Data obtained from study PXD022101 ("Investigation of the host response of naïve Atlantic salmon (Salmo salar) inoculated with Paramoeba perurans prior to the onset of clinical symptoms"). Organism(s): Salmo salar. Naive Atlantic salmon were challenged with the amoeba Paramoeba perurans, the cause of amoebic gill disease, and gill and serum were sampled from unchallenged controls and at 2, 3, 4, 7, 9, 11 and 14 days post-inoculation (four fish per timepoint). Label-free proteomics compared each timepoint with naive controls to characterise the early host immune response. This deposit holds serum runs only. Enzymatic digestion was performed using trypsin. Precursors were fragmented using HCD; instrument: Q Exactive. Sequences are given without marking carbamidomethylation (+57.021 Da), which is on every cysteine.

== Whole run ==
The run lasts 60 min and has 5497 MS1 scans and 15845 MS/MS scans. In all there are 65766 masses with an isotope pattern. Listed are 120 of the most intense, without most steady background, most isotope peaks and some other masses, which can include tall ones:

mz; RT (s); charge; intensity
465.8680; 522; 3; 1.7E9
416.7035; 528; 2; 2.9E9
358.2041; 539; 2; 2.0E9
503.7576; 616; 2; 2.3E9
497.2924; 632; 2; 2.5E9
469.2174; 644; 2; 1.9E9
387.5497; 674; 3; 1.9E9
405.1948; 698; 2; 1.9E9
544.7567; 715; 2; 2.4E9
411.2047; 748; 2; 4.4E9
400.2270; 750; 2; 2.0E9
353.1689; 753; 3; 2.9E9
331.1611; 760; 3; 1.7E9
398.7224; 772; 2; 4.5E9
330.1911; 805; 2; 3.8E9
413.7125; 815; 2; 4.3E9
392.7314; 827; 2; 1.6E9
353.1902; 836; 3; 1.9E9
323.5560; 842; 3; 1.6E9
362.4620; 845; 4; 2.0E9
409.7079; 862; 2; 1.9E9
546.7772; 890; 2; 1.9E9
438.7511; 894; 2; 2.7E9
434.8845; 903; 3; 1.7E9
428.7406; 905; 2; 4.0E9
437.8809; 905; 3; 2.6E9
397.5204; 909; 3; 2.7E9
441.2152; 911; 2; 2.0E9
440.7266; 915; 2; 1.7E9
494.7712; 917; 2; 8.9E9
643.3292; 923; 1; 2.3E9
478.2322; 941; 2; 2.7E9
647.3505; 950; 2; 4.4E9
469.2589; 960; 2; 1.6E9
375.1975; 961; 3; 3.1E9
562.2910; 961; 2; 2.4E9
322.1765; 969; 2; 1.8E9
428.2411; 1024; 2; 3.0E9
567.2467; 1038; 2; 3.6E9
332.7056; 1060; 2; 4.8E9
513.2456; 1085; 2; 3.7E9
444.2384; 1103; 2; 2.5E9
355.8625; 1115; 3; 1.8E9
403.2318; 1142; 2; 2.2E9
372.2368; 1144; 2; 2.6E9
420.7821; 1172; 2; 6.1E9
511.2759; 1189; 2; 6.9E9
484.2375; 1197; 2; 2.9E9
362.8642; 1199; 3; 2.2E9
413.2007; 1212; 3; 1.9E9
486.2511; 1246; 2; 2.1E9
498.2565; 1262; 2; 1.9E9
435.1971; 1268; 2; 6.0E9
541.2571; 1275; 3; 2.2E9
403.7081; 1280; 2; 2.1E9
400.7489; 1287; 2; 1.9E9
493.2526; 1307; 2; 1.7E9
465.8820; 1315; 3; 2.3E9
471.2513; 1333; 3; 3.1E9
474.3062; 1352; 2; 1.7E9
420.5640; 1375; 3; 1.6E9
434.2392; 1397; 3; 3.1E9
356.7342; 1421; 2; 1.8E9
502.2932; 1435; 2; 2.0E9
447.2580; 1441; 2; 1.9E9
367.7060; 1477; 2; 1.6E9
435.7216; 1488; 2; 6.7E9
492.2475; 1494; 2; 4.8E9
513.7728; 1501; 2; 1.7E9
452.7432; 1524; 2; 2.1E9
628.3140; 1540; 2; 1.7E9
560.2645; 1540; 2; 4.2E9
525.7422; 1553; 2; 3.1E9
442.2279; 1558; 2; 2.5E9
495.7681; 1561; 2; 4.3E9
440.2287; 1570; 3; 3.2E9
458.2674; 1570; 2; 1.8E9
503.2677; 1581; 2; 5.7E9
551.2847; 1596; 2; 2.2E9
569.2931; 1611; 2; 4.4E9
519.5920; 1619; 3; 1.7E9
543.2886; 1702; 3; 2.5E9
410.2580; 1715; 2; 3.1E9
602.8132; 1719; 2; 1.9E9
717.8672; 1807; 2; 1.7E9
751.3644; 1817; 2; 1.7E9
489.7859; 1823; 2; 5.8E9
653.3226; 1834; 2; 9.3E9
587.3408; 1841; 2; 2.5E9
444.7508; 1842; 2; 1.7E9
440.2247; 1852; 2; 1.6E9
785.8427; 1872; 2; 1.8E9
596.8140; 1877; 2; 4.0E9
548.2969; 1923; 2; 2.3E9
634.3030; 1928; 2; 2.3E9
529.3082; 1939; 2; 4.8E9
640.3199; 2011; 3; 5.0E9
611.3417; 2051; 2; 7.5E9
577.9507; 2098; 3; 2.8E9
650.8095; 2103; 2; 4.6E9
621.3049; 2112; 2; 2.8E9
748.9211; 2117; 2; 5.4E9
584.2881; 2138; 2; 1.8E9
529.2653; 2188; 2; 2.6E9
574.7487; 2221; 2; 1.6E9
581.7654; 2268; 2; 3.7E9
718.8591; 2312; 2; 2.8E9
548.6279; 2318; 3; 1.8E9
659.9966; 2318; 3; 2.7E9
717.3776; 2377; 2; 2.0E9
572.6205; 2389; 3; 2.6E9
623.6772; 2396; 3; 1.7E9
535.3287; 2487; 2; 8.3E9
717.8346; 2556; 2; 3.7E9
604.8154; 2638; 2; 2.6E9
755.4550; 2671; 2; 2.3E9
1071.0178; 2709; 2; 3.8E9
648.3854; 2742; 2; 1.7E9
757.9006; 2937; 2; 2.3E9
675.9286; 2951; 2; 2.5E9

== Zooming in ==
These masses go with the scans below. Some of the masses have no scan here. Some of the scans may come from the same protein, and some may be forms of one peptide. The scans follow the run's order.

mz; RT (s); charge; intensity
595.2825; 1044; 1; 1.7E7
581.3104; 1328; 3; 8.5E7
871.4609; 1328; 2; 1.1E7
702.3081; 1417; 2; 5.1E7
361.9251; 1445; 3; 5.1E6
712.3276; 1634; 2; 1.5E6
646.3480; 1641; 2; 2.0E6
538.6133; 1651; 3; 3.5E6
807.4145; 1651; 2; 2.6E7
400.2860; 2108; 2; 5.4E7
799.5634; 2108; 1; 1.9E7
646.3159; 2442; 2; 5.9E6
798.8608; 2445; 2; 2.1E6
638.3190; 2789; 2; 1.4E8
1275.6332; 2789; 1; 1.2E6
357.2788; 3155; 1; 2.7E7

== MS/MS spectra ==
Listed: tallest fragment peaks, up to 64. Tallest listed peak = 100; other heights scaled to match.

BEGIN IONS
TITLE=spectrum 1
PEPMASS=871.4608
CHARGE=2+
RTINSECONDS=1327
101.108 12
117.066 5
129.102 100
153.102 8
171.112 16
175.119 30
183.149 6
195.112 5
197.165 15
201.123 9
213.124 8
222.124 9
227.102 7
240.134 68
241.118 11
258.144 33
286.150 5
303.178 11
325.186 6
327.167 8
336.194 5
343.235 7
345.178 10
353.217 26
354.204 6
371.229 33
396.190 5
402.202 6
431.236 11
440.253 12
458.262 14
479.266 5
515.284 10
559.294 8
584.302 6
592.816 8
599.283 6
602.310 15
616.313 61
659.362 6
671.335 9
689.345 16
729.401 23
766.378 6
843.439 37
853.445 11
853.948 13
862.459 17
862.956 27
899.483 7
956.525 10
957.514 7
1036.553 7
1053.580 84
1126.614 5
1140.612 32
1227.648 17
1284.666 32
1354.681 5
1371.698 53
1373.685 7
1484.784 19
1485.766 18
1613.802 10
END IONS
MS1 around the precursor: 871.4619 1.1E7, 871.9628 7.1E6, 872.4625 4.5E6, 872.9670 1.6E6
Fragment assignments:
* 175.119 = y1+ +R
* 303.178 = y2+ +Q
* 431.236 = y3+ +Q
* 559.294 = y4+ +Q
* 616.313 = y5+ +G
* 729.401 = y6+ +L
* 843.439 = y7+ +N
* 956.525 = y8+ +I
* 1053.580 = y9+ +P
* 1140.612 = y10+ +S
* 1227.648 = y11+ +S
* 1284.666 = y12+ +G
* 1371.698 = y13+ +S
* 1484.784 = y14+ +I
* 258.144 = b2+ +KE
* 371.229 = b3+ +I
* 458.262 = b4+ +S
* 515.284 = b5+ +G
* 602.310 = b6+ +S
* 689.345 = b7+ +S
* 899.483 = b9+ +PI
* 1126.614 = b11+ +NL
* 286.150 = y2-NH3+
* 599.283 = y5-NH3+
* 1036.553 = y9-NH3+
* 1354.681 = y13-NH3+
* 240.134 = b2-H2O+
* 241.118 = b2-NH3+
* 353.217 = b3-H2O+
* 354.204 = b3-NH3+
* 440.253 = b4-H2O+
* 584.302 = b6-H2O+
* 671.335 = b7-H2O+
* 101.108 = a1+
* 343.235 = a3+
* 862.459 = parent-H2O++
* 862.956 = parent-NH3++
* 171.112 = internal LG
* 201.123 = internal IS
* 325.186 = internal PIN
* 345.178 = internal ISGS
Plausible peptides:
1. KEISGSSPINLGQQQR, probability 0.99
From: Sex hormone-binding globulin (shbg, A0A1S3N6W1)

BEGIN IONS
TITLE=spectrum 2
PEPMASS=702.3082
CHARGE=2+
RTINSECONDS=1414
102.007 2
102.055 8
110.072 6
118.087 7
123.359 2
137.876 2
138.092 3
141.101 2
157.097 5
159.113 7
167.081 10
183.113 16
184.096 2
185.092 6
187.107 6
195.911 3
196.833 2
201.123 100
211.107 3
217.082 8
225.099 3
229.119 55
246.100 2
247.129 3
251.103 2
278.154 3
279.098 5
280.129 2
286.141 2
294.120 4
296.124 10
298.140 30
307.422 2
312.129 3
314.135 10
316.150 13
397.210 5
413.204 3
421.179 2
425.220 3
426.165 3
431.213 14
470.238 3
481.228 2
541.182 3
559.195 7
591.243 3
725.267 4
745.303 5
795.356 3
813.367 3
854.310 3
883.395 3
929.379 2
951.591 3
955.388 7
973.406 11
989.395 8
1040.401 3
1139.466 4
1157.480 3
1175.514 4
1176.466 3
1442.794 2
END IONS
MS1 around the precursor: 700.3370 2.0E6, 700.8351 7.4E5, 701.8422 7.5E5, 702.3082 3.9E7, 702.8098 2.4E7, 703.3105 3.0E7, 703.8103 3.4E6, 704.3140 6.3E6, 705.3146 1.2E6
Fragment assignments:
* 118.087 = y1+ +V
* 247.129 = y2+ +E
* 431.213 = y4+ +PS
* 591.243 = y5+ +C
* 989.395 = y9+
* 229.119 = b2+ +DL
* 316.150 = b3+ +S
* 813.367 = b8+
* 973.406 = b9+ +C
* 1157.480 = b11+ +PS
* 413.204 = y4-H2O+
* 211.107 = b2-H2O+
* 298.140 = b3-H2O+
* 397.210 = b4-H2O+
* 795.356 = b8-H2O+
* 955.388 = b9-H2O+
* 201.123 = a2+
* 157.097 = internal PS-CO
* 159.113 = internal SV-CO
* 167.081 = internal PS-H2O
* 185.092 = internal PS
* 187.107 = internal SV
* 217.082 = internal SE
* 225.099 = internal SH
* 294.120 = internal SSH-H2O
* 296.124 = internal PSE-H2O
* 312.129 = internal SSH
* 314.135 = internal PSE
* 102.055 = imm(E)
* 110.072 = imm(H)
Plausible peptides:
1. DLSVSSHSCPSEV, probability 0.99
From: Sex hormone-binding globulin (shbg, A0A1S3N6W1)

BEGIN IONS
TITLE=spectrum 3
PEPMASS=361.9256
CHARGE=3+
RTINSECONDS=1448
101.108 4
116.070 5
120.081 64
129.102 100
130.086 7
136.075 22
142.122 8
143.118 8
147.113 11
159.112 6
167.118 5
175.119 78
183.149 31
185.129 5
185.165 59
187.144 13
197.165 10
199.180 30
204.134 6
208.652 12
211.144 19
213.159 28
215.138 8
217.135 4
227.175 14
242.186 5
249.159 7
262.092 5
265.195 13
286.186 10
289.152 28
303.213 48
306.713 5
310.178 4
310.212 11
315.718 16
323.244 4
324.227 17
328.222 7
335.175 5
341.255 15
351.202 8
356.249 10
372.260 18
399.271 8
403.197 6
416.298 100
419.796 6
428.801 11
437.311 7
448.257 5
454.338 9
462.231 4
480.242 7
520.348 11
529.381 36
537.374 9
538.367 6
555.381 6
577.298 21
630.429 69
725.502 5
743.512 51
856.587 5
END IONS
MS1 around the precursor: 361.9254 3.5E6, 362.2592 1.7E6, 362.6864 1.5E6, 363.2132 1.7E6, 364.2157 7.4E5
Fragment assignments:
* 175.119 = y1+ +R
* 303.213 = y2+ +K
* 416.298 = y3+ +L
* 208.652 = y3++
* 529.381 = y4+ +I
* 265.195 = y4++
* 630.429 = y5+ +T
* 315.718 = y5++
* 743.512 = y6+ +L
* 372.260 = y6++
* 428.801 = y7++ +I
* 341.255 = b3+ +KVI
* 454.338 = b4+ +L
* 555.381 = b5+ +T
* 286.186 = y2-NH3+
* 399.271 = y3-NH3+
* 306.713 = y5-H2O++
* 725.502 = y6-H2O+
* 419.796 = y7-H2O++
* 211.144 = b2-NH3+
* 323.244 = b3-H2O+
* 324.227 = b3-NH3+
* 437.311 = b4-NH3+
* 537.374 = b5-H2O+
* 101.108 = a1+
* 356.249 = parent-NH3+++
* 185.165 = internal VI-CO
* 187.144 = internal LT-CO
* 199.180 = internal IL-CO
* 213.159 = internal VI
* 215.138 = internal LT
* 227.175 = internal IL
* 242.186 = internal LK
* 310.212 = internal ILT-H2O
* 328.222 = internal ILT
Plausible peptides:
1. KVILTILKR, probability 0.99
From: Sex hormone-binding globulin (shbg, A0A1S3N6W1)

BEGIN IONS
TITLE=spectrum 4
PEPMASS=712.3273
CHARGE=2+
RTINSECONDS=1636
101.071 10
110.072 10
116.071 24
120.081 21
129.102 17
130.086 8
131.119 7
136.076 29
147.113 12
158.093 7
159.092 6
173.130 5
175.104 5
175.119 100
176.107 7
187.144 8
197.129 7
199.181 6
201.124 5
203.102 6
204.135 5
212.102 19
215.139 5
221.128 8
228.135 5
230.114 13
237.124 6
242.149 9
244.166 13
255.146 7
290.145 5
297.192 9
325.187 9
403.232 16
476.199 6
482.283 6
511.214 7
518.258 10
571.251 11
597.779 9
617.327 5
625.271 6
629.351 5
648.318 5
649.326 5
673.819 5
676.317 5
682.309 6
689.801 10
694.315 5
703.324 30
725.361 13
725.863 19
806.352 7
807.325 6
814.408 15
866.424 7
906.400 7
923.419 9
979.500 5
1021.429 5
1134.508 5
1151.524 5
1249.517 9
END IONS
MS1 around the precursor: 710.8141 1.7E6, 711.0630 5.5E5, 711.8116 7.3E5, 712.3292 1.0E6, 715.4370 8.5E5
Fragment assignments:
* 175.119 = y1+ +R
* 290.145 = y2+ +D
* 403.232 = y3+ +L
* 518.258 = y4+ +D
* 617.327 = y5+ +V
* 242.149 = b2+ +IQ
* 807.325 = b7+
* 906.400 = b8+ +V
* 1021.429 = b9+ +D
* 1134.508 = b10+ +L
* 1249.517 = b11+ +D
* 158.093 = y1-NH3+
* 703.324 = parent-H2O++
* 101.071 = imm(Q)
Plausible peptides:
1. IQVQGQDVDLDR, carrying a calcium ion in place of two protons (+37.947 Da) at an undetermined site, probability 0.90
From: Sex hormone-binding globulin (shbg, A0A1S3N6W1)

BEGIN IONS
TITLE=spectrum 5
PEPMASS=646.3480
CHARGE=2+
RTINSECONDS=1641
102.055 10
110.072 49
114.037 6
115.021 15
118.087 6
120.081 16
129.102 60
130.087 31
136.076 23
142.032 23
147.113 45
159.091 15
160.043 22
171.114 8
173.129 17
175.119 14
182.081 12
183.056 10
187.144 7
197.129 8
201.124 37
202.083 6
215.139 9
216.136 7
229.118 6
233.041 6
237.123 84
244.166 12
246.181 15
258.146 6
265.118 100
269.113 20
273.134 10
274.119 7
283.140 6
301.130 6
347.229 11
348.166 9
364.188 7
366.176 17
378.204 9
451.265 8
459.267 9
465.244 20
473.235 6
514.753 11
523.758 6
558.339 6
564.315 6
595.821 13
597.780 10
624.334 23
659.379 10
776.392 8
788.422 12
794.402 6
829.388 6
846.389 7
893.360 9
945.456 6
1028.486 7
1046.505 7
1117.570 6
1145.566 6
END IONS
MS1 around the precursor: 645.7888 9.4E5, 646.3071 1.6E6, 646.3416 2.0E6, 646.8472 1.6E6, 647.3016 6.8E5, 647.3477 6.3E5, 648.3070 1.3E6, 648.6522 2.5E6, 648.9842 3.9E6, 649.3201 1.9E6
Fragment assignments:
* 147.113 = y1+ +K
* 246.181 = y2+ +V
* 347.229 = y3+ +T
* 595.821 = y11++
* 846.389 = b8+
* 945.456 = b9+ +V
* 1046.505 = b10+ +T
* 1145.566 = b11+ +V
* 129.102 = y1-H2O+
* 130.087 = y1-NH3+
* 366.176 = b4-H2O+
* 1028.486 = b10-H2O+
* 171.114 = a2+
Plausible peptides:
1. TPGQELPTVTVK + a sodium ion in place of a proton (+21.982 Da) (site open), probability 0.40
2. something else, probability 0.60
From: Sex hormone-binding globulin (shbg, A0A1S3N6W1), if the peptide is right

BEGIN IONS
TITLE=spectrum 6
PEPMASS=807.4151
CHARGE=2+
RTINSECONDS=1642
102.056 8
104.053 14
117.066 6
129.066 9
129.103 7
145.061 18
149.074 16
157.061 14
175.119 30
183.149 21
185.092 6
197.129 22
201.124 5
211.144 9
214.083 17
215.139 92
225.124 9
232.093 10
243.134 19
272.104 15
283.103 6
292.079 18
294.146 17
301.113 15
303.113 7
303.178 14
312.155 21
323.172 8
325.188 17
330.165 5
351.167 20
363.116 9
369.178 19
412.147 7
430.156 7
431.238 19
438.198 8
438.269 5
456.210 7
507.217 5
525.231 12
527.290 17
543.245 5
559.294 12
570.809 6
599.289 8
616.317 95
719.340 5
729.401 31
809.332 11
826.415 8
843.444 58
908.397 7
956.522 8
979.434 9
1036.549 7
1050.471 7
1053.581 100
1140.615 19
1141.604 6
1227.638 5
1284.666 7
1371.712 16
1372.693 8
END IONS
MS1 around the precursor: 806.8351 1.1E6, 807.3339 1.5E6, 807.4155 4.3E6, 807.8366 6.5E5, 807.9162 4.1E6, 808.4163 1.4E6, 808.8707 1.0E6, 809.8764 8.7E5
Compared with scan 1, the neutral mass is about 128.09 Da lighter. The peaks in common include that scan's y6+, y7+, y8+, y9+, y10+, y11+, y12+ and y13+. Shifted by that mass: scan 1's b3+ to 243.134 (b2+ here), b4+ to 330.165 (b3+ here).
Fragment assignments:
* 175.119 = y1+ +R
* 303.178 = y2+ +Q
* 431.238 = y3+ +Q
* 559.294 = y4+ +Q
* 616.317 = y5+ +G
* 729.401 = y6+ +L
* 843.444 = y7+ +N
* 956.522 = y8+ +I
* 1053.581 = y9+ +P
* 527.290 = y9++
* 1140.615 = y10+ +S
* 570.809 = y10++
* 1227.638 = y11+ +S
* 1284.666 = y12+ +G
* 1371.712 = y13+ +S
* 243.134 = b2+ +EI
* 330.165 = b3+ +S
* 599.289 = y5-NH3+
* 826.415 = y7-NH3+
* 1036.549 = y9-NH3+
* 225.124 = b2-H2O+
* 312.155 = b3-H2O+
* 369.178 = b4-H2O+
* 456.210 = b5-H2O+
* 543.245 = b6-H2O+
* 102.056 = a1+
* 215.139 = a2+
* 117.066 = internal SG-CO
* 145.061 = internal SG
* 183.149 = internal PI-CO
* 185.092 = internal SP
* 201.124 = internal IS
* 211.144 = internal PI
* 214.083 = internal SGS-H2O
* 232.093 = internal SGS
* 325.188 = internal PIN
* 438.269 = internal PINL
Plausible peptides:
1. EISGSSPINLGQQQR, probability 0.99
From: Sex hormone-binding globulin (shbg, A0A1S3N6W1)

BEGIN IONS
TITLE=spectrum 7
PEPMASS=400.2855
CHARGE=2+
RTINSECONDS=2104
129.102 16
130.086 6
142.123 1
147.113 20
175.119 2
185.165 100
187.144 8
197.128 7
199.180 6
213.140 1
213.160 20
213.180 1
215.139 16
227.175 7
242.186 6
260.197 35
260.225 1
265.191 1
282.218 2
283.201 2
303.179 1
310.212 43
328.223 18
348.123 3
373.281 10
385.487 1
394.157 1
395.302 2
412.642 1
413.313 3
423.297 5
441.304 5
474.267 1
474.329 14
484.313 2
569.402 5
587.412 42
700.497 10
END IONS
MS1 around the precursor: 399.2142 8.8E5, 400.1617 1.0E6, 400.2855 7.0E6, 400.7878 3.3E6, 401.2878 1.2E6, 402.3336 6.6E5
Fragment assignments:
* 147.113 = y1+ +K
* 260.197 = y2+ +L
* 373.281 = y3+ +I
* 474.329 = y4+ +T
* 587.412 = y5+ +L
* 700.497 = y6+ +I
* 213.160 = b2+ +VI
* 129.102 = y1-H2O+
* 130.086 = y1-NH3+
* 242.186 = y2-H2O+
* 569.402 = y5-H2O+
* 185.165 = a2+
* 187.144 = internal LT-CO
* 197.128 = internal LT-H2O
* 199.180 = internal IL-CO
* 215.139 = internal LT
* 227.175 = internal IL
* 310.212 = internal ILT-H2O
* 328.223 = internal ILT
* 441.304 = internal ILTI
Plausible peptides:
1. VILTILK, probability 0.99
From: Sex hormone-binding globulin (shbg, A0A1S3N6W1)

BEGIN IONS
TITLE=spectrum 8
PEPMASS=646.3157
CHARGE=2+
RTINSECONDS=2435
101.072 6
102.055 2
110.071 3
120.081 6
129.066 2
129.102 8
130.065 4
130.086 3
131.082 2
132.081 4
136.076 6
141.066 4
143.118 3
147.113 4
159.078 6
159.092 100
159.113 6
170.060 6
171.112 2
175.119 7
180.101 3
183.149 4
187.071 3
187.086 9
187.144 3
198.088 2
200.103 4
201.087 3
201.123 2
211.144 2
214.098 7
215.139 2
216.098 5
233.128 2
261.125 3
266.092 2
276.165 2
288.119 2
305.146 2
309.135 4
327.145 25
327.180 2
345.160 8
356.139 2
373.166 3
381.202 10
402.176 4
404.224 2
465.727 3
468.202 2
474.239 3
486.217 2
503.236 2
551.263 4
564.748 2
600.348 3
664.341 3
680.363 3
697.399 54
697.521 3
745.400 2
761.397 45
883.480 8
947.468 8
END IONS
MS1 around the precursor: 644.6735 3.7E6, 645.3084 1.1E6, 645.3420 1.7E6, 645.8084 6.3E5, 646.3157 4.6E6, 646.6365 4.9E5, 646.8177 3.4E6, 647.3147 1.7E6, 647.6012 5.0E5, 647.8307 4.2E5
Fragment assignments:
* 175.119 = y1+ +R
* 276.165 = y2+ +T
* 404.224 = y3+ +Q
* 551.263 = y4+ +M(+15.99)
* 664.341 = y5+ +L
* 761.397 = y6+ +P
* 381.202 = y6++
* 947.468 = y7+ +W
* 474.239 = y7++
* 159.078 = b2+ +GT
* 345.160 = b3+ +W
* 600.348 = y5-CH4SO+
* 697.399 = y6-CH4SO+
* 883.480 = y7-CH4SO+
* 465.727 = y7-NH3++
* 141.066 = b2-H2O+
* 327.145 = b3-H2O+
* 131.082 = a2+
* 183.149 = internal PL-CO
* 211.144 = internal PL
* 261.125 = internal LM(+15.99)
* 373.166 = internal WW
* 101.072 = imm(Q)
* 159.092 = imm(W)
Plausible peptides:
1. GTWWPLM(+15.99)QTR, probability 0.99
From: Sex hormone-binding globulin (shbg, A0A1S3N6W1)

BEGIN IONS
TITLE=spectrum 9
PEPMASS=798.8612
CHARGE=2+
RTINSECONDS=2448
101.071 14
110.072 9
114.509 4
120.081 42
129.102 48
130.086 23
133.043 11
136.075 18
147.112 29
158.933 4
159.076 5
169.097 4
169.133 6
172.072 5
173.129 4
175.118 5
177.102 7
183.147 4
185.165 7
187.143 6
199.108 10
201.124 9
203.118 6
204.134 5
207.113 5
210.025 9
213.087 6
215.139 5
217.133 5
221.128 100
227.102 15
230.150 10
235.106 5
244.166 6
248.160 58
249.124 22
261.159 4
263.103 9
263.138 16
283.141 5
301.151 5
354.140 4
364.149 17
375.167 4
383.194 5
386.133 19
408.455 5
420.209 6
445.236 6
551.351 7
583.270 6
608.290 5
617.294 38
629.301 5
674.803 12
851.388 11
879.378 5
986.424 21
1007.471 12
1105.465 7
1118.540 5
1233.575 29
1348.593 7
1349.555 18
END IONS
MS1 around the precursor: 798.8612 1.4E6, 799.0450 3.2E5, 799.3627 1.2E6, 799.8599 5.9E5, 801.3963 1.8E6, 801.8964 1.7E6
Fragment assignments: -
Plausible peptides: no reliable match

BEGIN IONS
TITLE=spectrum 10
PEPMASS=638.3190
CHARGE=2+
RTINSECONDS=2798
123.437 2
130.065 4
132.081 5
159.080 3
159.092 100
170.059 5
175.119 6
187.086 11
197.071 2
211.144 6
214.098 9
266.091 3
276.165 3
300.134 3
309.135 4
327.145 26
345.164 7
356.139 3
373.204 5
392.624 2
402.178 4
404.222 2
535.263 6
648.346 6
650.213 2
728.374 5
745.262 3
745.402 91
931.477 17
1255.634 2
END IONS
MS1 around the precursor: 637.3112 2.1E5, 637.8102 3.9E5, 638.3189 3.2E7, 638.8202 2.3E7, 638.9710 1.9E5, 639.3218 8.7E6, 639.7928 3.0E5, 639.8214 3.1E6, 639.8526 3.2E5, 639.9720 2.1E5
Compared with scan 8, the neutral mass is about 15.99 Da lighter. The peaks in common include that scan's y1+, y2+ and y3+. Shifted by that mass, divided by the ion's charge: scan 8's y4+ to 535.263, y5+ to 648.346, y6+ to 745.402, y6++ to 373.204, y7+ to 931.477.
Fragment assignments:
* 175.119 = y1+ +R
* 276.165 = y2+ +T
* 404.222 = y3+ +Q
* 535.263 = y4+ +M
* 648.346 = y5+ +L
* 745.402 = y6+ +P
* 373.204 = y6++
* 931.477 = y7+ +W
* 728.374 = y6-NH3+
* 327.145 = b3-H2O+
* 211.144 = internal PL
* 159.092 = imm(W)
Plausible peptides:
1. GTWWPLMQTR, probability 0.99
From: Sex hormone-binding globulin (shbg, A0A1S3N6W1)

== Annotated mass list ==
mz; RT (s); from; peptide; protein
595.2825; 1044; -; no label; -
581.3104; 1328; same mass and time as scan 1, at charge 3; KEISGSSPINLGQQQR; shbg
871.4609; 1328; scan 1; KEISGSSPINLGQQQR; shbg
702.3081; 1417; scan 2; DLSVSSHSCPSEV; shbg
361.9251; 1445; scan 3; KVILTILKR; shbg
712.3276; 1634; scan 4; IQVQGQDVDLDR with a calcium ion in place of two protons (+37.947 Da); the site is not settled; shbg
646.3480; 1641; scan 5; TPGQELPTVTVK with a sodium ion in place of a proton (+21.982 Da) (unlocalised) (only a guess); shbg, if the peptide is right
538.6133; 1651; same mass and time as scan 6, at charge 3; EISGSSPINLGQQQR; shbg
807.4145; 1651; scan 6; EISGSSPINLGQQQR; shbg
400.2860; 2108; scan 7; VILTILK; shbg
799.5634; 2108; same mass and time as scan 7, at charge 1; VILTILK; shbg
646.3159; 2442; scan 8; GTWWPLM(+15.99)QTR; shbg
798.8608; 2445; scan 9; no label; -
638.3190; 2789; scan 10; GTWWPLMQTR; shbg
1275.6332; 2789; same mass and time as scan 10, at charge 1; GTWWPLMQTR; shbg
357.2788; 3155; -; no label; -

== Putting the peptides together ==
- Scans 1, 2, 3, 4, 6, 7, 8 and 10: 7 peptides of Sex hormone-binding globulin (shbg, A0A1S3N6W1). These scans cover residues 34-59, 287-295, 369-380 and 385-397 of its 397 residues. Scan 5 may belong here too.